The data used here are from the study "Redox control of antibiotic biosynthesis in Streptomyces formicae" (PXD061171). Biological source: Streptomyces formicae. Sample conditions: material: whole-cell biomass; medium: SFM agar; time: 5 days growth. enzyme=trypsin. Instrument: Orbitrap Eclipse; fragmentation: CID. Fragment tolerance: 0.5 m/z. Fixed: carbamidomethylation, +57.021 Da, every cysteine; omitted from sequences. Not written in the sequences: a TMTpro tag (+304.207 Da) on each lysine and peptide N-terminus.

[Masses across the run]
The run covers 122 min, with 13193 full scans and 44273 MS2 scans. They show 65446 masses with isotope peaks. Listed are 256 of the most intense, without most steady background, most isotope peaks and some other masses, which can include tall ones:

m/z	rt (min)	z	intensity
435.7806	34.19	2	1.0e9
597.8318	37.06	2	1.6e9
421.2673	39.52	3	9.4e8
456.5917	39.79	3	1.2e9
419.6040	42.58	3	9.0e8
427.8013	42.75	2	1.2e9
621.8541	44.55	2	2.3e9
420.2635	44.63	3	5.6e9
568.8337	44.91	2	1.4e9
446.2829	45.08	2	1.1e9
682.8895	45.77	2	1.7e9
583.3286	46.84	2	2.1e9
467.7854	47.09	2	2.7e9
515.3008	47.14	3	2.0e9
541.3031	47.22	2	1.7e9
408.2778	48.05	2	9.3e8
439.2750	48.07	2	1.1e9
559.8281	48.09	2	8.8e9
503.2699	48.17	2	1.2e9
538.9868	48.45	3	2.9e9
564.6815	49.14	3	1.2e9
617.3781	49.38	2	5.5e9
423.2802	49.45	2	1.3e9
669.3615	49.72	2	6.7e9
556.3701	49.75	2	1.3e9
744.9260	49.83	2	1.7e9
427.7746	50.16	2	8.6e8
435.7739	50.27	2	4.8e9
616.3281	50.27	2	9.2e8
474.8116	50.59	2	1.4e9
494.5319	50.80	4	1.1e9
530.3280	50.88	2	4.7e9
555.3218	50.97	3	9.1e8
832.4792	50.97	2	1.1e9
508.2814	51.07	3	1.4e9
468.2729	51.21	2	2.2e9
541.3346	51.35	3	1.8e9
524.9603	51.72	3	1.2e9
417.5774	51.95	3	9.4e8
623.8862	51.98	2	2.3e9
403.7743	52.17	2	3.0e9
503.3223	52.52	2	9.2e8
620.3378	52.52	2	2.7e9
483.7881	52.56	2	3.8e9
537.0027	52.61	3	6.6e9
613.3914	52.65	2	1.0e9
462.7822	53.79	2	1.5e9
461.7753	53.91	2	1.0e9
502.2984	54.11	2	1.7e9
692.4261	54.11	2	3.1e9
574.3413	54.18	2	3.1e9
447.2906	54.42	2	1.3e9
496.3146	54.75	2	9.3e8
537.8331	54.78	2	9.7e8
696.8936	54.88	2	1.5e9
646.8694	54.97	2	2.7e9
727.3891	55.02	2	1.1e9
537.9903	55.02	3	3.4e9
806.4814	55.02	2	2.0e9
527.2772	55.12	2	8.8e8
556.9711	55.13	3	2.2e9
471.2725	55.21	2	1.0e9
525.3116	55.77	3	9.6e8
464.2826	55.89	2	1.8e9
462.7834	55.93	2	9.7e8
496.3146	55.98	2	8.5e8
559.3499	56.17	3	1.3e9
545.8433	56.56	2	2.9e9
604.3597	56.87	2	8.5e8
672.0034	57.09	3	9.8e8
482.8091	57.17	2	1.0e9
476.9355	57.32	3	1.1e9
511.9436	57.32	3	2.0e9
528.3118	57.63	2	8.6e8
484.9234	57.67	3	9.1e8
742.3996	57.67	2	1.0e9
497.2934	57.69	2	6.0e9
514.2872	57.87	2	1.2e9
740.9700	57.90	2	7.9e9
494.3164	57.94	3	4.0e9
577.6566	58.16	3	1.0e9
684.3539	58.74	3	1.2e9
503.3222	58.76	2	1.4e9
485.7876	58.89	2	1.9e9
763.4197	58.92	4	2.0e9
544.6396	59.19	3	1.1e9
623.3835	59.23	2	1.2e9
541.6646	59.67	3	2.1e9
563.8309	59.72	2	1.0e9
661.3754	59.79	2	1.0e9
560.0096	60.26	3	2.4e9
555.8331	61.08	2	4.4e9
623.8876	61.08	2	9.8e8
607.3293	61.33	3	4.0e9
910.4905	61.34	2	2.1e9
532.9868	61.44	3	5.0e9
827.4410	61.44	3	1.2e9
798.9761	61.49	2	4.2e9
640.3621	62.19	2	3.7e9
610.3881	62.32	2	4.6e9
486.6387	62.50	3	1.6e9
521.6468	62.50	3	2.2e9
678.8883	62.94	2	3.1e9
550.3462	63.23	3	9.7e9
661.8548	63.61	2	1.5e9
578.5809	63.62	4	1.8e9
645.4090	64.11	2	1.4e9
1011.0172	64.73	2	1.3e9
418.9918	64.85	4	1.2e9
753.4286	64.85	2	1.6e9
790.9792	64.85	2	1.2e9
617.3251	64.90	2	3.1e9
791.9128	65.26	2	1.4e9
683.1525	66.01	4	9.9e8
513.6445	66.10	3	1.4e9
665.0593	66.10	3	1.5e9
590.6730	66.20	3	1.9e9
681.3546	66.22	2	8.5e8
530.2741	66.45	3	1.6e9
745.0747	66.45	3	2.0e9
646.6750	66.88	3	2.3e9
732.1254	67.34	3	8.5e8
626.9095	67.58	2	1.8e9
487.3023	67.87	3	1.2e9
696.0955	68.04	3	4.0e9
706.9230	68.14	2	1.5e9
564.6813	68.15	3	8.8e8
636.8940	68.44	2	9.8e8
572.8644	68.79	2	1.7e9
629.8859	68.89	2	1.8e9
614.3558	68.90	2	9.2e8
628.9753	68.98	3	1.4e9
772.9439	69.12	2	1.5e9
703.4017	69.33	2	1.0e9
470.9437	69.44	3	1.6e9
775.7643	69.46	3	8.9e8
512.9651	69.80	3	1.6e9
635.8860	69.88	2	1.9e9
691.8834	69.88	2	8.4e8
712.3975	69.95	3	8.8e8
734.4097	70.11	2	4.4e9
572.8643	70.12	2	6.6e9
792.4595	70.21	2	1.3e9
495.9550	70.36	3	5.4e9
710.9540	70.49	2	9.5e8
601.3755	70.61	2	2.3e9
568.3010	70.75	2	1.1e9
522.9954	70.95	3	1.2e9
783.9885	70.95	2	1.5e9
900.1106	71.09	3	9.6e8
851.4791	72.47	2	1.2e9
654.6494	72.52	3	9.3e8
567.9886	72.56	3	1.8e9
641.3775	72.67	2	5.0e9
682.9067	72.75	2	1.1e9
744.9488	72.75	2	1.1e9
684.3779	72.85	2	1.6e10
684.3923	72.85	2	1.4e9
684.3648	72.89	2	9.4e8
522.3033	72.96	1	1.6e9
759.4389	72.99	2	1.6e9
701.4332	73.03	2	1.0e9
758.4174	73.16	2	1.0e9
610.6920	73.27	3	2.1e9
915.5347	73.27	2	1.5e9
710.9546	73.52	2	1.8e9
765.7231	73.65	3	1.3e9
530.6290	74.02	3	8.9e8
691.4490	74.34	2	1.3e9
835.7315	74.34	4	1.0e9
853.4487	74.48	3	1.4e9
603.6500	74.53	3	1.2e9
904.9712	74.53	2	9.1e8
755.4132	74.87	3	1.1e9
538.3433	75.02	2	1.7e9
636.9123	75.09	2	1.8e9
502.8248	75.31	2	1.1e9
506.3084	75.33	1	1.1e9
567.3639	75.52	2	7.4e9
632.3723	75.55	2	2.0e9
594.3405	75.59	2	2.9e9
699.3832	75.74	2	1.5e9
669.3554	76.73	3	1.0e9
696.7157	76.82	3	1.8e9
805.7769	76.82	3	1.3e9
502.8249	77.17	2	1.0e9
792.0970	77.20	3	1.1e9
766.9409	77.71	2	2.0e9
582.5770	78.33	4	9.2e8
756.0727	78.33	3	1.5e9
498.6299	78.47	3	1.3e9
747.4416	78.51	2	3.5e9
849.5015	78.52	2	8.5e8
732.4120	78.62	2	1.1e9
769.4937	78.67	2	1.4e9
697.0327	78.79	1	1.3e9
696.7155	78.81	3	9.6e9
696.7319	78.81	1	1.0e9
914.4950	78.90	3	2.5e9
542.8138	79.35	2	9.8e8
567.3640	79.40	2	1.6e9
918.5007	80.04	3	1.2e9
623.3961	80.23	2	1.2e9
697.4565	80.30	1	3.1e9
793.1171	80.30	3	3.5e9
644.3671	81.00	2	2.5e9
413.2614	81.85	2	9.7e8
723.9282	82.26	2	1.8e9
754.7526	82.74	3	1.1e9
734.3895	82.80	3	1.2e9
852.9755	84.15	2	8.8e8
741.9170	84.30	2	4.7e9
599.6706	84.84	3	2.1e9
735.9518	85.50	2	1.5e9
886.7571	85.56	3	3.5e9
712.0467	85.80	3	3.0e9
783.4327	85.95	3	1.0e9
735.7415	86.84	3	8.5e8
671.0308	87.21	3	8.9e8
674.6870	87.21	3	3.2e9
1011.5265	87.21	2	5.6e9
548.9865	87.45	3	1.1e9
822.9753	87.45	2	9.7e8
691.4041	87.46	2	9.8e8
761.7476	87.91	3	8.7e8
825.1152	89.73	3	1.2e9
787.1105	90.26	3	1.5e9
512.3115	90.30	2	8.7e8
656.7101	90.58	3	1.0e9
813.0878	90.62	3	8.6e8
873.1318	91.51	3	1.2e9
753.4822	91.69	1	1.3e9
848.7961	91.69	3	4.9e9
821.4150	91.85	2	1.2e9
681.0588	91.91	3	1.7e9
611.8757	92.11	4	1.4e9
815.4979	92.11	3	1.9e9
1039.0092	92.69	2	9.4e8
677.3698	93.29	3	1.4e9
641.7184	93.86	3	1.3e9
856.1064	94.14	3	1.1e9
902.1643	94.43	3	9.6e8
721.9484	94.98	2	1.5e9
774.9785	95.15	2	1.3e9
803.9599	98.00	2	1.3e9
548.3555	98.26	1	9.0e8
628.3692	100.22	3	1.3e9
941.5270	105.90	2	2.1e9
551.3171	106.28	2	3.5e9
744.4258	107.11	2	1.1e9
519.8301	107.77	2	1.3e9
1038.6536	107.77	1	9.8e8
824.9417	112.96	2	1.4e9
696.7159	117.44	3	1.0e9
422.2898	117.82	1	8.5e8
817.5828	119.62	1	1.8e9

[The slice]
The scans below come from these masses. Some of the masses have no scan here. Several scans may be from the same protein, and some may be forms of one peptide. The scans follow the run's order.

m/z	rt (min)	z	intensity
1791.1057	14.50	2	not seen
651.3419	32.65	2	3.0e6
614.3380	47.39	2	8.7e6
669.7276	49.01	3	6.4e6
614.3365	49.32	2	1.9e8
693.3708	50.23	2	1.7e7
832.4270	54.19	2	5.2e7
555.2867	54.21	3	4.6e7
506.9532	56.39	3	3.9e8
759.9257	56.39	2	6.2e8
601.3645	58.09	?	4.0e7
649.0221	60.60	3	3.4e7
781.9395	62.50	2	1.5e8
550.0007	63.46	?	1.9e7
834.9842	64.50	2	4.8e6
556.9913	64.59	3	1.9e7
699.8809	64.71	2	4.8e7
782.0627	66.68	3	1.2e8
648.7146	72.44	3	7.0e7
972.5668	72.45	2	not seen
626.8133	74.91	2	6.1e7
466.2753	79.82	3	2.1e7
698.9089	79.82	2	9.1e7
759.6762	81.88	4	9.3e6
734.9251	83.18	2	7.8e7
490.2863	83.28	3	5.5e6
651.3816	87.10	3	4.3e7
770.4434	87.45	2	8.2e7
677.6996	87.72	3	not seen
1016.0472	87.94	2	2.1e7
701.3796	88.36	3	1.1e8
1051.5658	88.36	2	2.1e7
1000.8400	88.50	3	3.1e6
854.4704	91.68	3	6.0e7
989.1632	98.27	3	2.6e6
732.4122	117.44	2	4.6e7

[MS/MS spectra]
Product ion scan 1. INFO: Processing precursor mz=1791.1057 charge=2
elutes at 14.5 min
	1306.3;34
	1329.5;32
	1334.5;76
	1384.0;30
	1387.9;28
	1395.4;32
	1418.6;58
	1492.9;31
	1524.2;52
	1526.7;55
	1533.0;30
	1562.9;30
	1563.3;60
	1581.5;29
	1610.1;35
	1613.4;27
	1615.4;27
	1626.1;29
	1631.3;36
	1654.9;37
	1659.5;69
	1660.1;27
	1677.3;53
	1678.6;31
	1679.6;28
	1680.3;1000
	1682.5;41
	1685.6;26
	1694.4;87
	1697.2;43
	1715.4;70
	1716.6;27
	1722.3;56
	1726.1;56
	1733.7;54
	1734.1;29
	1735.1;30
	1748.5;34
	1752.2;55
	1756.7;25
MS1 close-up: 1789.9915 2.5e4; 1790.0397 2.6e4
Assignments: no assignments
Candidate: unidentified

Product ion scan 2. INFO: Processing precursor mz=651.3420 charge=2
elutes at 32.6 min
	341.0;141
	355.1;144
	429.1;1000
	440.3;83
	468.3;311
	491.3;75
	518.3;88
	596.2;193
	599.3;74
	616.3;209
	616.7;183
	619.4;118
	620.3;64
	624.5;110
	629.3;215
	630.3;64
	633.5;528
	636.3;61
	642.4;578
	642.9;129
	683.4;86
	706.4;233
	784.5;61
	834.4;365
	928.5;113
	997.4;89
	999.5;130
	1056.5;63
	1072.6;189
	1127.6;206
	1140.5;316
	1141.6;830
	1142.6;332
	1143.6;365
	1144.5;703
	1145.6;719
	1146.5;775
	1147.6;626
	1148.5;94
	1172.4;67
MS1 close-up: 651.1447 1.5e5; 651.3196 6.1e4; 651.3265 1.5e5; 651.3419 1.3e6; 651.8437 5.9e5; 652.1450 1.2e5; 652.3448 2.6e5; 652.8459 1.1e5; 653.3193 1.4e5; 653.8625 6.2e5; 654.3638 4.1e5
Assignments:
| m/z | ion |
|---|---|
| 518.3 | y6 |
| 619.4 | y7 |
| 706.4 | y8 |
| 834.4 | y9 |
| 468.3 | b1 |
| 596.2 | b2 |
| 683.4 | b3 |
| 784.5 | b4 |
| 928.5 | b6 |
| 999.5 | b7 |
| 1056.5 | b8 |
| 1127.6 | b9 |
| 440.3 | a1 |
| 642.4 | p-H2O(2+) |
Candidate: YQSTGSAGAR 99%

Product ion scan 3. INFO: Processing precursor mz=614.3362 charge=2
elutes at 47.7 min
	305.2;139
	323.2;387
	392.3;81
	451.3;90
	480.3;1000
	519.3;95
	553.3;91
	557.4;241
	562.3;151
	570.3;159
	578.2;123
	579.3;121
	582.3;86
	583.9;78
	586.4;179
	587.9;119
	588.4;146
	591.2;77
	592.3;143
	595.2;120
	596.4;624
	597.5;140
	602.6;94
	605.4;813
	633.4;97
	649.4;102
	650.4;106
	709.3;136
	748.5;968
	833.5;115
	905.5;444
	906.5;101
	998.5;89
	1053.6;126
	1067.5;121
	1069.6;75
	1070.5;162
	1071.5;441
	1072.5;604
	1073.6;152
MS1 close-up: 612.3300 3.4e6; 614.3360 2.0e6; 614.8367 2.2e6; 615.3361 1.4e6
Assignments:
| m/z | ion |
|---|---|
| 480.3 | y4 |
| 595.2 | y5 |
| 392.3 | b1 |
| 562.3 | b3 |
| 633.4 | b4 |
| 748.5 | b5 |
| 906.5 | b7 |
| 1053.6 | b8 |
| 305.2 | y2-NH3 |
| 578.2 | y5-NH3 |
| 605.4 | p-H2O(2+) |
Candidate: SVAADGTFR 99%

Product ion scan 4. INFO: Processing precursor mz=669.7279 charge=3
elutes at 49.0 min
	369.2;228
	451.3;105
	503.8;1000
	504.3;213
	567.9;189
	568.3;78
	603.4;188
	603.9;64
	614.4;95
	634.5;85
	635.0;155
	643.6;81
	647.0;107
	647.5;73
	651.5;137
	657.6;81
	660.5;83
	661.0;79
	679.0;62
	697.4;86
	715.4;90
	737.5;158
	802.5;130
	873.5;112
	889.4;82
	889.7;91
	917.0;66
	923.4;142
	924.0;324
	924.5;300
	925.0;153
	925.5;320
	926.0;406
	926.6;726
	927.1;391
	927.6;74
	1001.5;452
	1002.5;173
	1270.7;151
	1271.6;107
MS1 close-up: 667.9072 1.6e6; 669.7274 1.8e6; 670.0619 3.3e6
Assignments:
| m/z | ion |
|---|---|
| 451.3 | y1 |
| 614.4 | y2 |
| 715.4 | y3 |
| 802.5 | y4 |
| 873.5 | y5 |
| 1001.5 | y7 |
| 1270.7 | y10 |
| 737.5 | b1 |
| 369.2 | b1(2+) |
| 503.8 | b4(2+) |
| 567.9 | b6(2+) |
| 603.4 | b7(2+) |
| 647.0 | b8(2+) |
| 697.4 | b9(2+) or y3-H2O |
| 1002.5 | y7+i |
| 1271.6 | y10+i |
Candidate: KPGDGAASTYK 99%

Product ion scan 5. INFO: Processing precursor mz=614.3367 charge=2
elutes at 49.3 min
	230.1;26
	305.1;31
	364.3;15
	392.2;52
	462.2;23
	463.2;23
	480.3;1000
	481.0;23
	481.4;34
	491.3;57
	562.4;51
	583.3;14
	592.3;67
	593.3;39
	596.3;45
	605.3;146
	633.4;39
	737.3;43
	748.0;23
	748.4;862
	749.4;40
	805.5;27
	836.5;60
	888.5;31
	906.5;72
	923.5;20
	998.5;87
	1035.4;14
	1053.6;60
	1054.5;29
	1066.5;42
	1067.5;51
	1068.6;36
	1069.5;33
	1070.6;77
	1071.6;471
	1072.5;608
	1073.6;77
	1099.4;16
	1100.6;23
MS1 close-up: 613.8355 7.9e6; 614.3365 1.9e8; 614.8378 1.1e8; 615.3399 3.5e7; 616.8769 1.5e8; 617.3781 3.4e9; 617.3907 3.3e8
The same precursor as scan 3, but 2 min later. The peaks in common include that scan's b1, b3, b4, b5, b7, b8 and y4.
Assignments:
| m/z | ion |
|---|---|
| 480.3 | y4 |
| 737.3 | y7 |
| 836.5 | y8 |
| 392.2 | b1 |
| 491.3 | b2 |
| 562.4 | b3 |
| 633.4 | b4 |
| 748.4 | b5 |
| 805.5 | b6 |
| 906.5 | b7 |
| 1053.6 | b8 |
| 305.1 | y2-NH3 |
| 462.2 | y4-H2O |
| 888.5 | b7-H2O |
| 364.3 | a1 |
| 605.3 | p-H2O(2+) |
| 749.4 | b5+i |
| 1054.5 | b8+i |
Candidate: SVAADGTFR 99%

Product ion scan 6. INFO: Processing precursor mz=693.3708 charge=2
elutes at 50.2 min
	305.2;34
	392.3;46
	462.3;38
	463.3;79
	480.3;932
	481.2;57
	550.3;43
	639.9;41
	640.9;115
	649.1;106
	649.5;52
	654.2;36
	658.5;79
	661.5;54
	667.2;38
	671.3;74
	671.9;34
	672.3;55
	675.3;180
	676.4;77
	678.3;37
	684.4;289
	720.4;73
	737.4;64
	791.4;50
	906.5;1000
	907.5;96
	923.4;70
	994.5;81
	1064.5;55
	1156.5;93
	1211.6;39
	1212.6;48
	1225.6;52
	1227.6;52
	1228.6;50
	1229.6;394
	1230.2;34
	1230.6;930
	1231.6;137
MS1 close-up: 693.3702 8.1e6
Relative to scan 5, the neutral mass is about 158.07 Da heavier. Shared peaks include scan 5's b1, y4 and y7. Moved by the same mass: scan 5's b2 to 649.5 (b4 here), b3 to 720.4 (b5 here), b4 to 791.4 (b6 here), b5 to 906.5 (b7 here), b7 to 1064.5 (b9 here).
Assignments:
| m/z | ion |
|---|---|
| 480.3 | y4 |
| 737.4 | y7 |
| 923.4 | y9 |
| 994.5 | y10 |
| 392.3 | b1 |
| 463.3 | b2 |
| 550.3 | b3 |
| 649.5 | b4 |
| 720.4 | b5 |
| 791.4 | b6 |
| 906.5 | b7 |
| 1064.5 | b9 |
| 1211.6 | b10 |
| 305.2 | y2-NH3 |
| 684.4 | p-H2O(2+) |
| 481.2 | y4+i |
| 907.5 | b7+i |
Candidate: SASVAADGTFR 99%

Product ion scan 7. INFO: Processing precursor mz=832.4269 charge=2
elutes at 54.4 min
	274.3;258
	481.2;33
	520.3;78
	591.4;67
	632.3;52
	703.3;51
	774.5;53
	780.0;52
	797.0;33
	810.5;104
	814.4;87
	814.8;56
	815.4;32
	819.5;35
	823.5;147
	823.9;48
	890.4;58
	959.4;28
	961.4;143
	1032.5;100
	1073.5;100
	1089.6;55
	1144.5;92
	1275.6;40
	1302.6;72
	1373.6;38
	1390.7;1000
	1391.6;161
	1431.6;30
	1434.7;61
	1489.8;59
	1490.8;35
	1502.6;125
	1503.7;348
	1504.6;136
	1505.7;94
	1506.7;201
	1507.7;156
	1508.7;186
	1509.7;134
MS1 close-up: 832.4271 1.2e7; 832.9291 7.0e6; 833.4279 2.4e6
Assignments:
| m/z | ion |
|---|---|
| 274.3 | y2 |
| 632.3 | y5 |
| 703.3 | y6 |
| 774.5 | y7 |
| 959.4 | y9 |
| 1073.5 | y11 |
| 1144.5 | y12 |
| 1302.6 | y14 |
| 520.3 | b3 |
| 591.4 | b4 |
| 819.5 | b7 |
| 890.4 | b8 |
| 961.4 | b9 |
| 1032.5 | b10 |
| 1089.6 | b11 |
| 1275.6 | b12 |
| 1390.7 | b13 |
| 1489.8 | b14 |
| 1373.6 | b13-NH3 |
| 823.5 | p-H2O(2+) |
| 1391.6 | b13+i |
| 1490.8 | b14+i |
Candidate: GGTAGGNAAAGWDVR 99%

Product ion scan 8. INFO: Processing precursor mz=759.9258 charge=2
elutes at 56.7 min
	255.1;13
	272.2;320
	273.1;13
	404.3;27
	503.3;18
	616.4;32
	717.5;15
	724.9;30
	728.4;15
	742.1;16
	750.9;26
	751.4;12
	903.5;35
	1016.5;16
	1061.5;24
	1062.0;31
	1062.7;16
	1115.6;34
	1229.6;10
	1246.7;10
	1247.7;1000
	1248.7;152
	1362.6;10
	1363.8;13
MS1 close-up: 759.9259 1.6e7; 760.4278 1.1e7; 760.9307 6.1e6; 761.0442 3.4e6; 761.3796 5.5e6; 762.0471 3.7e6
Assignments:
| m/z | ion |
|---|---|
| 272.2 | y2 |
| 1115.6 | y11 |
| 404.3 | b1 |
| 503.3 | b2 |
| 616.4 | b3 |
| 717.5 | b4 |
| 1061.5 | b8 |
| 1247.7 | b10 |
| 750.9 | p-H2O(2+) |
| 1248.7 | b10+i |
Candidate: VVITGETGADPR 99%

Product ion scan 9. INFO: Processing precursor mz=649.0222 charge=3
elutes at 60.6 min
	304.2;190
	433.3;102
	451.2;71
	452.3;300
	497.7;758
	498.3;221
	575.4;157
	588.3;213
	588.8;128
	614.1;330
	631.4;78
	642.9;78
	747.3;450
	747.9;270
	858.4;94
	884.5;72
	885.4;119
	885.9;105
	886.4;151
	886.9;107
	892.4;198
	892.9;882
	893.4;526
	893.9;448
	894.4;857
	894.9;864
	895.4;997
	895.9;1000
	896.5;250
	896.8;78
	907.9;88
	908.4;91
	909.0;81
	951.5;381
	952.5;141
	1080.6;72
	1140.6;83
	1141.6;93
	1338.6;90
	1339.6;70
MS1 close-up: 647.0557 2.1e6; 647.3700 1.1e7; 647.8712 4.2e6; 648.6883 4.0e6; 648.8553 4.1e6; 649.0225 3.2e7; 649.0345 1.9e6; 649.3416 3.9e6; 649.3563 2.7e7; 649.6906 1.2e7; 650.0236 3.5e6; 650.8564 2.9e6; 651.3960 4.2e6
Assignments:
| m/z | ion |
|---|---|
| 304.2 | y2(2+) |
| 433.3 | y4(2+) |
| 497.7 | y5(2+) |
| 747.3 | y10(2+) |
| 452.3 | b1 |
| 951.5 | b6 |
| 1080.6 | b7 |
| 1338.6 | b9 |
| 886.4 | b10(2+) |
| 642.9 | p-H2O(3+) |
| 952.5 | b6+i |
| 1339.6 | b9+i |
Candidate: FPSSIDEEEKR 99%

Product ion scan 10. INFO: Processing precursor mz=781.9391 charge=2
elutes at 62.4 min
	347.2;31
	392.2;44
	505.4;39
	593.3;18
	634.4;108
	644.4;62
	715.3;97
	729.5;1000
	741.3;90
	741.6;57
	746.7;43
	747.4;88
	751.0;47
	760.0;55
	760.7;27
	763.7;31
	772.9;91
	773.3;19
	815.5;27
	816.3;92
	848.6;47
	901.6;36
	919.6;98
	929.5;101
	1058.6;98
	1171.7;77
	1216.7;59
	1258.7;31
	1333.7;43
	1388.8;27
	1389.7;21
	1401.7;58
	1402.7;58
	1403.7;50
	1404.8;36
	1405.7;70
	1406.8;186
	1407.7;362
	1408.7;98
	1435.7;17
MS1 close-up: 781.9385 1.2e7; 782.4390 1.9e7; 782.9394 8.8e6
Assignments:
| m/z | ion |
|---|---|
| 347.2 | y3 |
| 644.4 | y6 |
| 715.3 | y7 |
| 816.3 | y8 |
| 929.5 | y9 |
| 1058.6 | y10 |
| 1171.7 | y11 |
| 392.2 | b1 |
| 505.4 | b2 |
| 634.4 | b3 |
| 747.4 | b4 |
| 848.6 | b5 |
| 919.6 | b6 |
| 1216.7 | b9 |
| 1388.8 | b11 |
| 729.5 | b4-H2O |
| 901.6 | b6-H2O |
| 772.9 | p-H2O(2+) |
| 1389.7 | b11+i |
Candidate: SIELTAPAEATR 99%

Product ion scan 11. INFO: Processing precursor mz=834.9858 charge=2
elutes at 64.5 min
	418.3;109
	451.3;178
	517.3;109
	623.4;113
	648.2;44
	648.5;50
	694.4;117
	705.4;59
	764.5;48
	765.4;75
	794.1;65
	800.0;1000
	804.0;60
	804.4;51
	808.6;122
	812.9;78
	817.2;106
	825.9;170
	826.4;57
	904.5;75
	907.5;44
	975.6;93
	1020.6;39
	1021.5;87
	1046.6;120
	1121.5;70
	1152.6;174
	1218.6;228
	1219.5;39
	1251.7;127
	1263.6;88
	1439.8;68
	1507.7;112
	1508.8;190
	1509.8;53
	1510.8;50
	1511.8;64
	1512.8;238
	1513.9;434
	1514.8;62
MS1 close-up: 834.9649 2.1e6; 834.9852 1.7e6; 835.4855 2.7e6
Assignments:
| m/z | ion |
|---|---|
| 451.3 | y1 |
| 623.4 | y3 |
| 694.4 | y4 |
| 765.4 | y5 |
| 1021.5 | y8 |
| 1152.6 | y9 |
| 1251.7 | y10 |
| 418.3 | b1 |
| 517.3 | b2 |
| 648.5 | b3 |
| 705.4 | b4 |
| 904.5 | b6 |
| 975.6 | b7 |
| 1046.6 | b8 |
| 1218.6 | b10 |
| 825.9 | p-H2O(2+) |
| 1219.5 | b10+i |
Candidate: LVMGQAAAGDK 99%

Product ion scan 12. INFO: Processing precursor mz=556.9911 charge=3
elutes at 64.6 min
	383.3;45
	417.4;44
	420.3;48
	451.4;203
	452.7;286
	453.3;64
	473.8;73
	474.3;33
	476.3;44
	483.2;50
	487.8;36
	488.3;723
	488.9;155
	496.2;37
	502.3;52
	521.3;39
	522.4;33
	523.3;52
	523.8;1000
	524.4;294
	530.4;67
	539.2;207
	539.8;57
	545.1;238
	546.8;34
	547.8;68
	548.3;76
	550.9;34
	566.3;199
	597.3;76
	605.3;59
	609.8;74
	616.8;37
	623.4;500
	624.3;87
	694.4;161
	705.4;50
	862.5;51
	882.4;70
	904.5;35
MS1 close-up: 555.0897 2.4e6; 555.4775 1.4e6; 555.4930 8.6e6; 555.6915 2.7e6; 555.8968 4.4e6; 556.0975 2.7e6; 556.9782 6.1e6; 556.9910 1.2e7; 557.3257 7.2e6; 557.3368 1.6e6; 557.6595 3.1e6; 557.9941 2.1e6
Same neutral mass as scan 11, at another charge and at about the same time. The peaks in common include that scan's b4, b6, y1, y3 and y4.
Assignments:
| m/z | ion |
|---|---|
| 451.4 | y1 |
| 566.3 | y2 |
| 623.4 | y3 |
| 694.4 | y4 |
| 383.3 | y5(2+) |
| 705.4 | b4 |
| 417.4 | b5(2+) |
| 904.5 | b6 |
| 452.7 | b6(2+) |
| 488.3 | b7(2+) |
| 523.8 | b8(2+) |
| 609.8 | b10(2+) |
| 548.3 | y2-H2O |
| 605.3 | y3-H2O |
| 624.3 | y3+i |
Candidate: LVMGQAAAGDK 99%

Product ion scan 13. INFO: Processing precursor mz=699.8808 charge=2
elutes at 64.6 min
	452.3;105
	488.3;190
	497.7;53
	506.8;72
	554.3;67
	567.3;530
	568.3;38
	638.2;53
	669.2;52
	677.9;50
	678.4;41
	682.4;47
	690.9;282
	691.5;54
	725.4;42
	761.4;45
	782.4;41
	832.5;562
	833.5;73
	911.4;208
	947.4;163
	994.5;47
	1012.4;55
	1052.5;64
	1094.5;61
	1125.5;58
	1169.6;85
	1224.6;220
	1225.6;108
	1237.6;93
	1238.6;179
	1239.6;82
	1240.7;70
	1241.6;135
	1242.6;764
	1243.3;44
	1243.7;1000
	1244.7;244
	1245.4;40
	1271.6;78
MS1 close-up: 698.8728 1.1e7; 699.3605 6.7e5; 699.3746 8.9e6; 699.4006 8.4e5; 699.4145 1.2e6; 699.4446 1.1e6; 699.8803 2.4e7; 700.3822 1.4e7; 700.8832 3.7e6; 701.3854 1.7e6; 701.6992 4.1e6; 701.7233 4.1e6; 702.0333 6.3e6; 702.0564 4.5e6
Assignments:
| m/z | ion |
|---|---|
| 488.3 | y4 |
| 761.4 | y7 |
| 832.5 | y8 |
| 947.4 | y9 |
| 452.3 | b1 |
| 567.3 | b2 |
| 638.2 | b3 |
| 725.4 | b4 |
| 782.4 | b5 |
| 911.4 | b6 |
| 1012.4 | b7 |
| 1125.5 | b8 |
| 1224.6 | b9 |
| 994.5 | b7-H2O |
| 690.9 | p-H2O(2+) |
| 568.3 | b2+i |
| 833.5 | y8+i |
| 1225.6 | b9+i |
Candidate: FDASGETLVR 99%

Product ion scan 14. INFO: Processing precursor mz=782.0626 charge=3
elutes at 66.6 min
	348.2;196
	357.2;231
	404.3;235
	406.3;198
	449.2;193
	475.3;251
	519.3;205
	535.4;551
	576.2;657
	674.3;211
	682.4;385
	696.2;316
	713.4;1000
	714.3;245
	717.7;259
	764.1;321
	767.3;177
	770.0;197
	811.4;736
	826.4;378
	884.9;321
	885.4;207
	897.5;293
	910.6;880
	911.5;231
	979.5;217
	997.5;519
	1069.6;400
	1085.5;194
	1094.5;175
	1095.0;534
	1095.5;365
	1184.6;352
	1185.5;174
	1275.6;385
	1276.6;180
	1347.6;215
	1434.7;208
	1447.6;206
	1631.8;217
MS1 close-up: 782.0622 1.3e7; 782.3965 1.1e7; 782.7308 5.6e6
Assignments:
| m/z | ion |
|---|---|
| 404.3 | y4 |
| 475.3 | y5 |
| 576.2 | y6 |
| 713.4 | y7 |
| 826.4 | y8 |
| 897.5 | y9 |
| 449.2 | y9(2+) |
| 1069.6 | y11 |
| 535.4 | y11(2+) |
| 1184.6 | y12 |
| 1347.6 | y13 |
| 674.3 | y13(2+) |
| 1434.7 | y14 |
| 717.7 | y14(2+) |
| 767.3 | y15(2+) |
| 406.3 | b1 |
| 519.3 | b2 |
| 682.4 | b3 |
| 811.4 | b4 |
| 910.6 | b5 |
| 997.5 | b6 |
| 1275.6 | b8 |
| 1447.6 | b10 |
| 1631.8 | b12 |
| 884.9 | b13(2+) |
| 1085.5 | b18(2+) |
| 979.5 | b6-H2O |
| 357.2 | y7(2+) or y11(3+) |
| 714.3 | y7+i |
| 911.5 | b5+i |
| 1185.5 | y12+i |
| 1276.6 | b8+i |
Candidate: TLYEVSYDGDALHTASAAR 99%

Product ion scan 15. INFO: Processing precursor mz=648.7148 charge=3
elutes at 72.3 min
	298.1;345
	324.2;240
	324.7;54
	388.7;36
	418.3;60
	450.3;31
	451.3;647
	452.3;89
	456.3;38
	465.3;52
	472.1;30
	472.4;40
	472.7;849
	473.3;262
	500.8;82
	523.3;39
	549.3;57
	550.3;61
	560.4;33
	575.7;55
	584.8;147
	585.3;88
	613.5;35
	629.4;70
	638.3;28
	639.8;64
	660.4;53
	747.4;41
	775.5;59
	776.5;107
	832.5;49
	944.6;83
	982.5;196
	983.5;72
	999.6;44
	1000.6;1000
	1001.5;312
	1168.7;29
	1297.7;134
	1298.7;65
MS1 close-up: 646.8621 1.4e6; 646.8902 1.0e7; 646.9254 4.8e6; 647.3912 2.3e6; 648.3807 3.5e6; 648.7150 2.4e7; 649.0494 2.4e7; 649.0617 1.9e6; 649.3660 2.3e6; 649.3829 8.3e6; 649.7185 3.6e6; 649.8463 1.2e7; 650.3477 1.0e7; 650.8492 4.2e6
Assignments:
| m/z | ion |
|---|---|
| 451.3 | y1 |
| 550.3 | y2 |
| 324.2 | y3(2+) |
| 776.5 | y4 |
| 944.6 | y6 |
| 472.7 | y6(2+) |
| 418.3 | b1 |
| 660.4 | b3 |
| 775.5 | b4 |
| 832.5 | b5 |
| 465.3 | b6(2+) |
| 1000.6 | b7 |
| 500.8 | b7(2+) |
| 549.3 | b8(2+) |
| 1168.7 | b9 |
| 584.8 | b9(2+) |
| 1297.7 | b10 |
| 629.4 | y3-H2O |
| 456.3 | b6-H2O(2+) |
| 982.5 | b7-H2O |
| 452.3 | y1+i |
| 983.5 | b7-H2O+i |
| 1001.5 | b7+i |
| 1298.7 | b10+i |
Candidate: LELDGPAPAEPVK 99%

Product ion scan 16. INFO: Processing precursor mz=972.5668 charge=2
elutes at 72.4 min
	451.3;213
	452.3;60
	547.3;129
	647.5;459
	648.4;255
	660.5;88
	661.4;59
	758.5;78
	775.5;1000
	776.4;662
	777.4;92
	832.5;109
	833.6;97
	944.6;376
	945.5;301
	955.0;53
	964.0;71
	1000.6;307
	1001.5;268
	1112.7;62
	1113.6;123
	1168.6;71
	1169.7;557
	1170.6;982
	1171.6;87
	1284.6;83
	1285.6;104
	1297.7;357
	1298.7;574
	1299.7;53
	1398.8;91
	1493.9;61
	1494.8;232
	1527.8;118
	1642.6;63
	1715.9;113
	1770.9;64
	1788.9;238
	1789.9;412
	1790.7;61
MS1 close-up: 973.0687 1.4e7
Same neutral mass as scan 15, at another charge and at about the same time. Shared peaks include that scan's b3, b4, b5, b7, b9, b10, y1 and y6.
Assignments:
| m/z | ion |
|---|---|
| 451.3 | y1 |
| 647.5 | y3 |
| 944.6 | y6 |
| 1112.7 | y8 |
| 1169.7 | y9 |
| 1284.6 | y10 |
| 547.3 | b2 |
| 660.5 | b3 |
| 775.5 | b4 |
| 832.5 | b5 |
| 1000.6 | b7 |
| 1168.6 | b9 |
| 1297.7 | b10 |
| 1493.9 | b12 |
| 758.5 | y4-H2O |
| 452.3 | y1+i |
| 648.4 | y3+i |
Candidate: LELDGPAPAEPVK 99%

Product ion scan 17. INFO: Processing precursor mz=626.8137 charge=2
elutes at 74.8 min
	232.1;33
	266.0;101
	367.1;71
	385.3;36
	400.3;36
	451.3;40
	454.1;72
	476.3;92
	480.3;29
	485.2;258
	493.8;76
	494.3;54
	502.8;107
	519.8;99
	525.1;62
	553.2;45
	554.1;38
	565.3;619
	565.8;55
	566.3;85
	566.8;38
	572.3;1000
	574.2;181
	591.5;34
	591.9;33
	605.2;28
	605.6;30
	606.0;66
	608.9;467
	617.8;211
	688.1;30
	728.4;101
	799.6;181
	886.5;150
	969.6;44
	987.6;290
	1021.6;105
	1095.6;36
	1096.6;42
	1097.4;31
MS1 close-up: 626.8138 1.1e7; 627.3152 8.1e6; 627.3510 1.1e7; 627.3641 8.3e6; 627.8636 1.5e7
Assignments:
| m/z | ion |
|---|---|
| 266.0 | y2 |
| 367.1 | y3 |
| 454.1 | y4 |
| 525.1 | y5 |
| 688.1 | y6 |
| 565.3 | b2 |
| 728.4 | b3 |
| 799.6 | b4 |
| 886.5 | b5 |
| 987.6 | b6 |
| 969.6 | b6-H2O |
| 617.8 | p-H2O(2+) |
Candidate: FLYASTCS 99%

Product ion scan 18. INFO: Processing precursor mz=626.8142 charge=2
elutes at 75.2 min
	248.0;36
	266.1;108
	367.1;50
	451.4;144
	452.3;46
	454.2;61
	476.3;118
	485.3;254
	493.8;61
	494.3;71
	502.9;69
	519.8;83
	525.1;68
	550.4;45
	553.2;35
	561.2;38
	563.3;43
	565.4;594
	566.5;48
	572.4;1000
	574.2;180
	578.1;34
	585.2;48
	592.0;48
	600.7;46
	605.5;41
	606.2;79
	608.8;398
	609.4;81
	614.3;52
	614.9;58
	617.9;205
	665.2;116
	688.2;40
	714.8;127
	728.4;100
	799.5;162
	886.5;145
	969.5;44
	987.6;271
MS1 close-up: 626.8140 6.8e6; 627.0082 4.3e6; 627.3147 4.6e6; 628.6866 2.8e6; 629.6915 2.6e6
The same precursor as scan 17 and at about the same time. Shared peaks include that scan's b4, b5, b6, y2, y3, y4, y5 and y6.
Assignments:
| m/z | ion |
|---|---|
| 266.1 | y2 |
| 367.1 | y3 |
| 454.2 | y4 |
| 525.1 | y5 |
| 688.2 | y6 |
| 565.4 | b2 |
| 728.4 | b3 |
| 799.5 | b4 |
| 886.5 | b5 |
| 987.6 | b6 |
| 248.0 | y2-H2O |
| 969.5 | b6-H2O |
| 617.9 | p-H2O(2+) |
| 566.5 | b2+i |
Candidate: FLYASTCS 99%

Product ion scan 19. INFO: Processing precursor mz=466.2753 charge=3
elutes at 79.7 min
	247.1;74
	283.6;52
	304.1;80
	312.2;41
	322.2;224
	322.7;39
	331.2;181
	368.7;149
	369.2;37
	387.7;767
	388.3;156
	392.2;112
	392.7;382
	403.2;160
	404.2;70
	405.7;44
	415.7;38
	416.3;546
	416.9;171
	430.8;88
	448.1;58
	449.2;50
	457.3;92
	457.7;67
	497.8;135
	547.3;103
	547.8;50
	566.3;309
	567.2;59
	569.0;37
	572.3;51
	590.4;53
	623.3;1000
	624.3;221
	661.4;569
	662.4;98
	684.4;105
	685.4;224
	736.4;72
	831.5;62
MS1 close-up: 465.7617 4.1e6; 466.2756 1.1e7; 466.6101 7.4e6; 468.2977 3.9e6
Assignments:
| m/z | ion |
|---|---|
| 304.1 | y2 |
| 403.2 | y3 |
| 566.3 | y4 |
| 283.6 | y4(2+) |
| 623.3 | y5 |
| 312.2 | y5(2+) |
| 736.4 | y6 |
| 368.7 | y6(2+) |
| 590.4 | b3 |
| 661.4 | b4 |
| 331.2 | b4(2+) |
| 387.7 | b5(2+) |
| 831.5 | b6 |
| 416.3 | b6(2+) |
| 497.8 | b7(2+) |
| 547.3 | b8(2+) |
| 567.2 | y4+i |
| 624.3 | y5+i |
| 662.4 | b4+i |
Candidate: LATALGYVER 99%

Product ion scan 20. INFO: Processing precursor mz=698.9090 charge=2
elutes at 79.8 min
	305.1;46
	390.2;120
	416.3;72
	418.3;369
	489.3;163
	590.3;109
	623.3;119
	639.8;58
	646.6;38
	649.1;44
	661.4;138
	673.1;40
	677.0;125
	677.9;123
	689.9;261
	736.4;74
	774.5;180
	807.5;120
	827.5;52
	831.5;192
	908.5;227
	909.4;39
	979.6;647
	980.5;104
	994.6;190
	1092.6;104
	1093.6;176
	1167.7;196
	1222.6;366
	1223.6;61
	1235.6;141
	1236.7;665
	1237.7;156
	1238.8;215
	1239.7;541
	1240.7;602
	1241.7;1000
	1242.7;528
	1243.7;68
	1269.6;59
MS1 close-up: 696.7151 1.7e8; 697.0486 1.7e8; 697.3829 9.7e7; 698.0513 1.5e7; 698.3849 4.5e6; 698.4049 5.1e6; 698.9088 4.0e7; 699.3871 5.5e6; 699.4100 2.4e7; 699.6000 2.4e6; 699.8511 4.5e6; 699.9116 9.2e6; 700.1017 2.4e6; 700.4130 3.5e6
The same neutral mass as scan 19, in a different charge state and at about the same time. Recurring here: that scan's b3, b4, b6, y5 and y6.
Assignments:
| m/z | ion |
|---|---|
| 623.3 | y5 |
| 736.4 | y6 |
| 807.5 | y7 |
| 908.5 | y8 |
| 979.6 | y9 |
| 418.3 | b1 |
| 489.3 | b2 |
| 590.3 | b3 |
| 661.4 | b4 |
| 774.5 | b5 |
| 831.5 | b6 |
| 994.6 | b7 |
| 1093.6 | b8 |
| 1222.6 | b9 |
| 390.2 | a1 |
| 689.9 | p-H2O(2+) |
| 909.4 | y8+i |
| 980.5 | y9+i |
| 1223.6 | b9+i |
Candidate: LATALGYVER 99%

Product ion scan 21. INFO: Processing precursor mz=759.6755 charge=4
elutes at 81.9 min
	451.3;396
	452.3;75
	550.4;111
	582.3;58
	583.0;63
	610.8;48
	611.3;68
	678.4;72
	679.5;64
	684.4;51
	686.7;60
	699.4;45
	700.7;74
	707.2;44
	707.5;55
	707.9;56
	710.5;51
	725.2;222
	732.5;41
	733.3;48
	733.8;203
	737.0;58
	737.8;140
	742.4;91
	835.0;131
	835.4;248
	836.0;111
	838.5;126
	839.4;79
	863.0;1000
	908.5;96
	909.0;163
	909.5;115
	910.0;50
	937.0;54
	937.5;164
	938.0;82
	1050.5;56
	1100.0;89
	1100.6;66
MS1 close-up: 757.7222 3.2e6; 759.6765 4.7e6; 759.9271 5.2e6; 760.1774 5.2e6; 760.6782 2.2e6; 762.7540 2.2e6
Assignments:
| m/z | ion |
|---|---|
| 451.3 | y1 |
| 550.4 | y2 |
| 678.4 | y3 |
| 838.5 | y4 |
| 937.5 | y5 |
| 582.3 | y7(2+) |
| 610.8 | y8(2+) |
| 684.4 | y9(2+) |
| 733.8 | y10(2+) |
| 737.0 | b12(2+) |
| 835.4 | b14(2+) |
| 909.0 | b15(2+) |
| 937.0 | b16(2+) |
| 1100.0 | b19(2+) |
| 452.3 | y1+i |
| 839.4 | y4+i |
Candidate: SRPVGSIALATDPVFGPEVCQVK 99%

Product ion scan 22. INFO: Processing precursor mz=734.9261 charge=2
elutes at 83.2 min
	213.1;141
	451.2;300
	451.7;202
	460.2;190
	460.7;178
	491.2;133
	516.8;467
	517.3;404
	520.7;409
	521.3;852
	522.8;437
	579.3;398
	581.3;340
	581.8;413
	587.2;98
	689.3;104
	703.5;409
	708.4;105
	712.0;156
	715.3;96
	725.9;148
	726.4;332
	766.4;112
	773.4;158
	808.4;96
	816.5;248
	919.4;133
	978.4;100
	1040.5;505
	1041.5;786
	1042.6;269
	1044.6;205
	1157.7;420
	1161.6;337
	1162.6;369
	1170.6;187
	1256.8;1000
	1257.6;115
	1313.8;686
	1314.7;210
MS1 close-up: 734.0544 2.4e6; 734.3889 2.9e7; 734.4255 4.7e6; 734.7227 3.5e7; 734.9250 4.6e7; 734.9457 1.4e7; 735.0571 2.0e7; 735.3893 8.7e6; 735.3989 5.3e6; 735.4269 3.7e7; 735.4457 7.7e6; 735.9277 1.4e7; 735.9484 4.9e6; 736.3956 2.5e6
Assignments:
| m/z | ion |
|---|---|
| 213.1 | y2 |
| 766.4 | y7 |
| 978.4 | y9 |
| 491.2 | b2 |
| 703.5 | b4 |
| 816.5 | b5 |
| 1044.6 | b7 |
| 1157.7 | b8 |
| 1256.8 | b9 |
| 1313.8 | b10 |
| 726.4 | p-H2O(2+) |
| 1257.6 | b9+i |
| 1314.7 | b10+i |
Candidate: ADIVLNNLVGH 99%

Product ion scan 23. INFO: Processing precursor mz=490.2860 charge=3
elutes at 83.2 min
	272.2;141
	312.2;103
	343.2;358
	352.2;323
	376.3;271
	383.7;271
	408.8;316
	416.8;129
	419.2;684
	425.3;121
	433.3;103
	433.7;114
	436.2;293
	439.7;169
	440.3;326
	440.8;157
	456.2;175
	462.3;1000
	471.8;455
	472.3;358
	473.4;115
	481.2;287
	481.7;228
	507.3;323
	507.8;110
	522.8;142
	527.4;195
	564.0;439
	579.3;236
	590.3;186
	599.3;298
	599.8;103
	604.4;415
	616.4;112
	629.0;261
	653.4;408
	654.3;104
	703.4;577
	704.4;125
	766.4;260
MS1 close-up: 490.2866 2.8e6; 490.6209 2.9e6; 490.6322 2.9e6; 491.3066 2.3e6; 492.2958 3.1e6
Assignments:
| m/z | ion |
|---|---|
| 312.2 | y3 |
| 425.3 | y4 |
| 653.4 | y6 |
| 766.4 | y7 |
| 383.7 | y7(2+) |
| 433.3 | y8(2+) |
| 376.3 | b1 |
| 604.4 | b3 |
| 703.4 | b4 |
| 408.8 | b5(2+) |
| 522.8 | b7(2+) |
| 579.3 | b8(2+) |
| 629.0 | b9(2+) |
| 654.3 | y6+i |
| 704.4 | b4+i |
Candidate: ADIVLNNLVGH 99%

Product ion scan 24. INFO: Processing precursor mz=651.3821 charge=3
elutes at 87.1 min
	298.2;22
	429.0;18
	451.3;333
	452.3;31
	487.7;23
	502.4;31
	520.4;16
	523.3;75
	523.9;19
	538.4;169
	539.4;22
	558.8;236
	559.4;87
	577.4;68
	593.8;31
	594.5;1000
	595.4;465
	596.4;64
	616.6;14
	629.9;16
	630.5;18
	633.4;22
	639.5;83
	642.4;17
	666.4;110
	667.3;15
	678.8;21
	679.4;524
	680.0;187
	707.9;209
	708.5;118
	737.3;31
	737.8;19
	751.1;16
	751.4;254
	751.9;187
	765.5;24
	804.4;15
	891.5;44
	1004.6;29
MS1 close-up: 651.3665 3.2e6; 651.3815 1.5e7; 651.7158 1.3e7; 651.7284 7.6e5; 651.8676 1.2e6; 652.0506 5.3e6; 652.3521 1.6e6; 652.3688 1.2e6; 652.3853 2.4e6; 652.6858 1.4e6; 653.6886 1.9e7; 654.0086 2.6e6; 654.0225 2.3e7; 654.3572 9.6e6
Assignments:
| m/z | ion |
|---|---|
| 451.3 | y1 |
| 538.4 | y2 |
| 595.4 | y3 |
| 298.2 | y3(2+) |
| 666.4 | y4 |
| 765.5 | y5 |
| 523.3 | b7(2+) |
| 558.8 | b8(2+) |
| 594.5 | b9(2+) |
| 679.4 | b11(2+) |
| 707.9 | b12(2+) |
| 577.4 | y3-H2O |
| 452.3 | y1+i |
| 596.4 | y3+i |
| 667.3 | y4+i |
Candidate: EIAEQVAAAVAGSK 90%

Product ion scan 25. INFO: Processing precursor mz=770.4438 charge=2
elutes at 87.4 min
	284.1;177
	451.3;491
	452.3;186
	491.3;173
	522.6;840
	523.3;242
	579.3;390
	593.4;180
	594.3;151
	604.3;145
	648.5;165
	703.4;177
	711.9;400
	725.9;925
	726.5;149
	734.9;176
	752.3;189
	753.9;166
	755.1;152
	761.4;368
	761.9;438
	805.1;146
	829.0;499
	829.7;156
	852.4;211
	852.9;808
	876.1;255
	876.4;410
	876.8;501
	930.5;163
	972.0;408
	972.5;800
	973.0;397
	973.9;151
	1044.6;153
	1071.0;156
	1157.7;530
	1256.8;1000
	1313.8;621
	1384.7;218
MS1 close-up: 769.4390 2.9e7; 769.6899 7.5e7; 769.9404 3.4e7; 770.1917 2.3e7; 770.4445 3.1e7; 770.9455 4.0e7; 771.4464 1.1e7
Relative to scan 22, this peptide measures about 71.04 Da heavier. The peaks in common include scan 22's b2, b4, b7, b8, b9 and b10. Moved by the same mass: that scan's y2 to 284.1 (y3 here).
Assignments:
| m/z | ion |
|---|---|
| 284.1 | y3 |
| 491.3 | b2 |
| 604.3 | b3 |
| 703.4 | b4 |
| 930.5 | b6 |
| 1044.6 | b7 |
| 1157.7 | b8 |
| 1256.8 | b9 |
| 1313.8 | b10 |
| 725.9 | b11(2+) |
| 761.9 | p-H2O(2+) |
Candidate: ADIVLNNLVGHA 99%

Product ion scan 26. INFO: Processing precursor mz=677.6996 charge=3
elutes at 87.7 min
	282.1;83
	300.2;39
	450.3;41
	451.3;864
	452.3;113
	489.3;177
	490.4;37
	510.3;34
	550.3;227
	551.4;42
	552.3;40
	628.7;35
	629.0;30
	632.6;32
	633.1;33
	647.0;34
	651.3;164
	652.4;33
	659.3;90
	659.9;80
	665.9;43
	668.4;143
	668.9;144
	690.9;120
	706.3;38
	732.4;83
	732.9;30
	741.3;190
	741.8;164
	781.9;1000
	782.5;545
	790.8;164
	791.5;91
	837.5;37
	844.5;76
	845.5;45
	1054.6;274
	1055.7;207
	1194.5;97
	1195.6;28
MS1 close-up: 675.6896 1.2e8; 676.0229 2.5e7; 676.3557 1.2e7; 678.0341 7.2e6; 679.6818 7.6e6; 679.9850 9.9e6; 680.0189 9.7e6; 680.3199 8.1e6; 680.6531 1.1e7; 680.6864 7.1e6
Assignments:
| m/z | ion |
|---|---|
| 451.3 | y1 |
| 550.3 | y2 |
| 651.3 | y3 |
| 837.5 | y4 |
| 489.3 | b2 |
| 1194.5 | b8 |
| 690.9 | b9(2+) |
| 741.3 | b10(2+) |
| 790.8 | b11(2+) |
| 732.4 | b10-H2O(2+) |
| 781.9 | b11-H2O(2+) |
| 452.3 | y1+i |
| 490.4 | b2+i |
| 551.4 | y2+i |
| 652.4 | y3+i |
| 1195.6 | b8+i |
Candidate: AIPGFDCEWTVK 99%

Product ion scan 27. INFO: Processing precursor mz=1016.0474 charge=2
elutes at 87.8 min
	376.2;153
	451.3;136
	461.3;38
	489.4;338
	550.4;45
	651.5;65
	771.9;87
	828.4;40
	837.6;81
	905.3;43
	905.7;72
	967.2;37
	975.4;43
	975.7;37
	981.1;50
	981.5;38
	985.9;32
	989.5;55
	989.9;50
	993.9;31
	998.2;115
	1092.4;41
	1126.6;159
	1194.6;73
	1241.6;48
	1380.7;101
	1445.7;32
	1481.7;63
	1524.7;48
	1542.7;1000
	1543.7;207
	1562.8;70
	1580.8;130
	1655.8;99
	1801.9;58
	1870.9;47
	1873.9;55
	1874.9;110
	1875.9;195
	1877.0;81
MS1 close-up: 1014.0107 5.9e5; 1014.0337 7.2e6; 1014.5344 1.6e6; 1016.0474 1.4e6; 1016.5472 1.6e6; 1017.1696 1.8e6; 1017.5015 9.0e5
The same neutral mass as scan 26, in a different charge state and at about the same time. Recurring here: that scan's b2, b8, y1, y2, y3 and y4.
Assignments:
| m/z | ion |
|---|---|
| 451.3 | y1 |
| 550.4 | y2 |
| 651.5 | y3 |
| 837.6 | y4 |
| 1126.6 | y6 |
| 1241.6 | y7 |
| 1445.7 | y9 |
| 1542.7 | y10 |
| 771.9 | y10(2+) |
| 1655.8 | y11 |
| 828.4 | y11(2+) |
| 376.2 | b1 |
| 489.4 | b2 |
| 905.7 | b6 |
| 1194.6 | b8 |
| 1380.7 | b9 |
| 1481.7 | b10 |
| 1580.8 | b11 |
| 1524.7 | y10-H2O |
| 1562.8 | b11-H2O |
| 461.3 | a2 |
| 1543.7 | y10+i |
Candidate: AIPGFDCEWTVK 99%

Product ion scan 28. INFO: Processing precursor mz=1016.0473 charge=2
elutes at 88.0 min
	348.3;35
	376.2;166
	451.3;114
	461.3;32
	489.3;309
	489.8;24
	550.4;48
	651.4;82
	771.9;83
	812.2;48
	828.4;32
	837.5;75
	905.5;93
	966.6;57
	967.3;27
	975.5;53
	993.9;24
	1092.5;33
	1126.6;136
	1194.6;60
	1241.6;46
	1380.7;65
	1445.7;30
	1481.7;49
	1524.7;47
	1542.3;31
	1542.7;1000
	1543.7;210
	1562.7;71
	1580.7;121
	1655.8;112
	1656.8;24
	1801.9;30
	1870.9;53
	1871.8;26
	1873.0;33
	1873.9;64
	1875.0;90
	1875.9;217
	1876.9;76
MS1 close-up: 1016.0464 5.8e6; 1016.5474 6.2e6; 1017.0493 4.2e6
The same precursor as scan 27 and at about the same time. Shared peaks include scan 27's y4, y6, y7, y9, y10, y10(2+), y11 and y11(2+).
Assignments:
| m/z | ion |
|---|---|
| 451.3 | y1 |
| 550.4 | y2 |
| 651.4 | y3 |
| 837.5 | y4 |
| 966.6 | y5 |
| 1126.6 | y6 |
| 1241.6 | y7 |
| 1445.7 | y9 |
| 1542.7 | y10 |
| 771.9 | y10(2+) |
| 1655.8 | y11 |
| 828.4 | y11(2+) |
| 376.2 | b1 |
| 489.3 | b2 |
| 905.5 | b6 |
| 1194.6 | b8 |
| 1380.7 | b9 |
| 1481.7 | b10 |
| 1580.7 | b11 |
| 1524.7 | y10-H2O |
| 1562.7 | b11-H2O |
| 348.3 | a1 |
| 461.3 | a2 |
| 1543.7 | y10+i |
| 1656.8 | y11+i |
Candidate: AIPGFDCEWTVK 99%

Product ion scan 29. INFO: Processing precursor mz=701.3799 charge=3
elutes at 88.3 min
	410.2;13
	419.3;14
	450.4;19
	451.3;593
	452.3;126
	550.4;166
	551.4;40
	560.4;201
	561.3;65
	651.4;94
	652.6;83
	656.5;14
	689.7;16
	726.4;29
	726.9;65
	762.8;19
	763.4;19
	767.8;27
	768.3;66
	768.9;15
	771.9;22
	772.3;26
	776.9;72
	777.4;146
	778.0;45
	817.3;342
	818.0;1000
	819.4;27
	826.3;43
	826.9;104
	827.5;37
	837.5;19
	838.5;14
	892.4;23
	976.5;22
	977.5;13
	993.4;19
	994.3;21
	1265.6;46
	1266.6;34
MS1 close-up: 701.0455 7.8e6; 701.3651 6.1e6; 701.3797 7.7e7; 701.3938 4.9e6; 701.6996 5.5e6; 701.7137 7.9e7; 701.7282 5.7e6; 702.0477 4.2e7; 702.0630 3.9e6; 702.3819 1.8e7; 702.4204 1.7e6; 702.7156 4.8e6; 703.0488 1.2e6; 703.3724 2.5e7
Against scan 27, the neutral mass is about 71.04 Da heavier. Shared peaks include that scan's y1, y2, y3, y4 and y10(2+). Shifted by that mass: that scan's b2 to 560.4 (b3 here), b6 to 976.5 (b7 here), b8 to 1265.6 (b9 here).
Assignments:
| m/z | ion |
|---|---|
| 451.3 | y1 |
| 550.4 | y2 |
| 651.4 | y3 |
| 837.5 | y4 |
| 772.3 | y10(2+) |
| 560.4 | b3 |
| 976.5 | b7 |
| 1265.6 | b9 |
| 726.4 | b10(2+) |
| 776.9 | b11(2+) |
| 826.9 | b12(2+) |
| 767.8 | b11-H2O(2+) |
| 817.3 | b12-H2O(2+) |
| 452.3 | y1+i |
| 551.4 | y2+i |
| 561.3 | b3+i |
| 977.5 | b7+i |
| 1266.6 | b9+i |
Candidate: AAIPGFDCEWTVK 99%

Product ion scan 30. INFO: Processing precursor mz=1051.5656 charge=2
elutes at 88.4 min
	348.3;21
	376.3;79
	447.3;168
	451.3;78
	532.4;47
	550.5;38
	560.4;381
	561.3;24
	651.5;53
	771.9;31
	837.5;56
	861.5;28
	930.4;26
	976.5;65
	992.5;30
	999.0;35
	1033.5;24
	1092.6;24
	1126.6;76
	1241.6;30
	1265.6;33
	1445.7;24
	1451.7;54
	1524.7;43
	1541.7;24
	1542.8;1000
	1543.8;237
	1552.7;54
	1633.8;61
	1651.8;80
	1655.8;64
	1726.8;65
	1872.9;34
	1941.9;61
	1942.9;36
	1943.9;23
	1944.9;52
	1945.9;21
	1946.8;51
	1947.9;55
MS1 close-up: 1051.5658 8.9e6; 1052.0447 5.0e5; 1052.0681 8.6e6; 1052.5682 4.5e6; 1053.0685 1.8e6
Same neutral mass as scan 29, at another charge and at about the same time. Recurring here: scan 29's b3, b7, b9, y1, y2, y3, y4 and y10(2+).
Assignments:
| m/z | ion |
|---|---|
| 451.3 | y1 |
| 550.5 | y2 |
| 651.5 | y3 |
| 837.5 | y4 |
| 1126.6 | y6 |
| 1241.6 | y7 |
| 1445.7 | y9 |
| 1542.8 | y10 |
| 771.9 | y10(2+) |
| 1655.8 | y11 |
| 1726.8 | y12 |
| 376.3 | b1 |
| 447.3 | b2 |
| 560.4 | b3 |
| 861.5 | b6 |
| 976.5 | b7 |
| 1265.6 | b9 |
| 1451.7 | b10 |
| 1552.7 | b11 |
| 1651.8 | b12 |
| 1633.8 | b12-H2O |
| 348.3 | a1 |
| 561.3 | b3+i |
| 1543.8 | y10+i |
Candidate: AAIPGFDCEWTVK 99%

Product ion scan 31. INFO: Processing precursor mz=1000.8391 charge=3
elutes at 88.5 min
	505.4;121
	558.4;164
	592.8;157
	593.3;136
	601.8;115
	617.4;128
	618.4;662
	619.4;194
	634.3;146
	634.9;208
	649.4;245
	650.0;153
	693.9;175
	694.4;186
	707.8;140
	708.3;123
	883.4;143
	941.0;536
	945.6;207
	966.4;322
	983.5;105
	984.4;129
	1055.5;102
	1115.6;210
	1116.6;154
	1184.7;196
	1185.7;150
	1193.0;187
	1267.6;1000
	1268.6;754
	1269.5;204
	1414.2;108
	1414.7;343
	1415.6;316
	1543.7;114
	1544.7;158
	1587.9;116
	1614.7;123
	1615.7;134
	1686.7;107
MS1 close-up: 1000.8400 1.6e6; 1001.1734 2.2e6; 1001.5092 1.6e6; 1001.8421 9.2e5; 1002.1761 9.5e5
Assignments:
| m/z | ion |
|---|---|
| 617.4 | y4 |
| 883.4 | y6 |
| 984.4 | y7 |
| 1055.5 | y8 |
| 1267.6 | y10 |
| 634.3 | y10(2+) |
| 1414.7 | y11 |
| 707.8 | y11(2+) |
| 1543.7 | y12 |
| 1614.7 | y13 |
| 505.4 | b2 |
| 618.4 | b3 |
| 945.6 | b6 |
| 1115.6 | b8 |
| 558.4 | b8(2+) |
| 601.8 | b9(2+) |
| 693.9 | b11(2+) |
| 1193.0 | b20(2+) |
| 1414.2 | b23(2+) |
| 1184.7 | b9-H2O |
| 619.4 | b3+i |
| 1116.6 | b8+i |
| 1185.7 | b9-H2O+i |
| 1268.6 | y10+i |
| 1415.6 | y11+i |
| 1615.7 | y13+i |
Candidate: TVLPDDGLSLAAEFPDATHEQWQR 99%

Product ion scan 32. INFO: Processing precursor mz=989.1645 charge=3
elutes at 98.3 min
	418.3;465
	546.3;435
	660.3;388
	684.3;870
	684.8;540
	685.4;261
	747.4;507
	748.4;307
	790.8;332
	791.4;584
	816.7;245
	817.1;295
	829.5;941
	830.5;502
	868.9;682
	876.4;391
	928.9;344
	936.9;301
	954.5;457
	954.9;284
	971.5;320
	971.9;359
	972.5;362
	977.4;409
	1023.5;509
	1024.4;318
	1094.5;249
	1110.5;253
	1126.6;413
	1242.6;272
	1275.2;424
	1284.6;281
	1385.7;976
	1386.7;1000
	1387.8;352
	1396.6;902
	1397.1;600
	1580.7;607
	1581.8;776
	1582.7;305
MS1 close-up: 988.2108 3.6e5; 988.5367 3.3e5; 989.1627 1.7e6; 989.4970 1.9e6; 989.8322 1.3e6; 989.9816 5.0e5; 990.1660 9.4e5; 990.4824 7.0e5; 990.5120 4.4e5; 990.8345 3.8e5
Assignments:
| m/z | ion |
|---|---|
| 660.3 | y6 |
| 747.4 | y7 |
| 876.4 | y8 |
| 1023.5 | y9 |
| 1094.5 | y10 |
| 1580.7 | y14 |
| 790.8 | y14(2+) |
| 546.3 | b2 |
| 829.5 | b5 |
| 1284.6 | b10 |
| 1385.7 | b11 |
| 936.9 | b15(2+) |
| 972.5 | b16(2+) |
| 1110.5 | b18(2+) |
| 1396.6 | b24(2+) |
| 418.3 | b1 or y4 |
| 1126.6 | b8 or y21(2+) |
| 748.4 | y7+i |
| 830.5 | b5+i |
| 1024.4 | y9+i |
| 1386.7 | b11+i |
Candidate: IQPADPAEGTTPIEFAFESELDGAR 99%

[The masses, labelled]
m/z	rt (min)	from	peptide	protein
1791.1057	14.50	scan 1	unlabelled	-
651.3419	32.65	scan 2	YQSTGSAGAR	non-specific serine/threonine protein kinase (A0A291QDJ8)
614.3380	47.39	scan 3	SVAADGTFR	Ig-like domain repeat protein (A0A291QFC0)
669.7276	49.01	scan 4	KPGDGAASTYK	non-specific serine/threonine protein kinase (A0A291QDJ8)
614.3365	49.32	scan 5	SVAADGTFR	Ig-like domain repeat protein (A0A291QFC0)
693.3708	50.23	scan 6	SASVAADGTFR	Ig-like domain repeat protein (A0A291QFC0)
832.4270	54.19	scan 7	GGTAGGNAAAGWDVR	Methylmalonyl-CoA mutase (A0A291Q1M1)
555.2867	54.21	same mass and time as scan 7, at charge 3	GGTAGGNAAAGWDVR	Methylmalonyl-CoA mutase (A0A291Q1M1)
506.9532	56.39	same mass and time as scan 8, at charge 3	VVITGETGADPR	UDP-glucose 4-epimerase (A0A291Q0G1)
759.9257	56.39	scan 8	VVITGETGADPR	UDP-glucose 4-epimerase (A0A291Q0G1)
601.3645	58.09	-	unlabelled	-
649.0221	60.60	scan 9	FPSSIDEEEKR	non-specific serine/threonine protein kinase (A0A291QDJ8)
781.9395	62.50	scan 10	SIELTAPAEATR	Ig-like domain repeat protein (A0A291QFC0)
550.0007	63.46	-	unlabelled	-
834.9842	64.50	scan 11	LVMGQAAAGDK	Ig-like domain repeat protein (A0A291QFC0)
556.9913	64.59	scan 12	LVMGQAAAGDK	Ig-like domain repeat protein (A0A291QFC0)
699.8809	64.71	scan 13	FDASGETLVR	Ig-like domain repeat protein (A0A291QFC0)
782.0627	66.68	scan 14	TLYEVSYDGDALHTASAAR	Ig-like domain repeat protein (A0A291QFC0)
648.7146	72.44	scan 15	LELDGPAPAEPVK	Ig-like domain repeat protein (A0A291QFC0)
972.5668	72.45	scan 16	LELDGPAPAEPVK	Ig-like domain repeat protein (A0A291QFC0)
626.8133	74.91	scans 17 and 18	FLYASTCS	UDP-glucose 4-epimerase (A0A291Q0G1)
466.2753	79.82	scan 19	LATALGYVER	N-acetyltransferase domain-containing protein (A0A291Q4B3)
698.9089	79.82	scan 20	LATALGYVER	N-acetyltransferase domain-containing protein (A0A291Q4B3)
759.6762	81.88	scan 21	SRPVGSIALATDPVFGPEVCQVK	N-acetyltransferase domain-containing protein (A0A291Q4B3)
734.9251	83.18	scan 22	ADIVLNNLVGH	UDP-glucose 4-epimerase (A0A291Q0G1)
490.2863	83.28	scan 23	ADIVLNNLVGH	UDP-glucose 4-epimerase (A0A291Q0G1)
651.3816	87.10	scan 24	EIAEQVAAAVAGSK	UDP-glucose 4-epimerase (A0A291Q0G1)
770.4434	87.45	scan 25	ADIVLNNLVGHA	UDP-glucose 4-epimerase (A0A291Q0G1)
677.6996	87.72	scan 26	AIPGFDCEWTVK	UDP-glucose 4-epimerase (A0A291Q0G1)
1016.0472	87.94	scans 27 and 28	AIPGFDCEWTVK	UDP-glucose 4-epimerase (A0A291Q0G1)
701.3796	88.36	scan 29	AAIPGFDCEWTVK	UDP-glucose 4-epimerase (A0A291Q0G1)
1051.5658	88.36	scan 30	AAIPGFDCEWTVK	UDP-glucose 4-epimerase (A0A291Q0G1)
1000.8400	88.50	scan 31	TVLPDDGLSLAAEFPDATHEQWQR	Methylmalonyl-CoA mutase (A0A291Q1M1)
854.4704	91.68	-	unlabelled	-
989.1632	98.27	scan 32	IQPADPAEGTTPIEFAFESELDGAR	Ig-like domain repeat protein (A0A291QFC0)
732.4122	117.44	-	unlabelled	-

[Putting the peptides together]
- Scans 2, 4 and 9: 3 peptides of non-specific serine/threonine protein kinase (KY5_4862, A0A291QDJ8). These scans cover residues 56-66, 558-568 and 583-592 of its 704 residues.
- Scans 3, 5, 6, 10, 11, 12, 13, 14, 15, 16 and 32: 8 peptides of Ig-like domain repeat protein (KY5_5117, A0A291QFC0). These scans cover residues 220-230, 238-247, 336-360, 424-436, 503-514, 553-563 and 574-592 of its 599 residues.
- Scans 7 and 31: 2 peptides of Methylmalonyl-CoA mutase (KY5_0405, A0A291Q1M1). These scans cover residues 2-25 and 81-95 of its 615 residues.
- Scans 8, 17, 18, 22, 23, 24, 25, 26, 27, 28, 29 and 30: 7 peptides of UDP-glucose 4-epimerase (KY5_0153c, A0A291Q0G1). These scans cover residues 110-117, 178-189, 246-271 and 282-294 of its 340 residues.
- Scans 19, 20 and 21: 2 peptides of N-acetyltransferase domain-containing protein (KY5_1330c, A0A291Q4B3). These scans cover residues 29-51 and 98-107 of its 274 residues.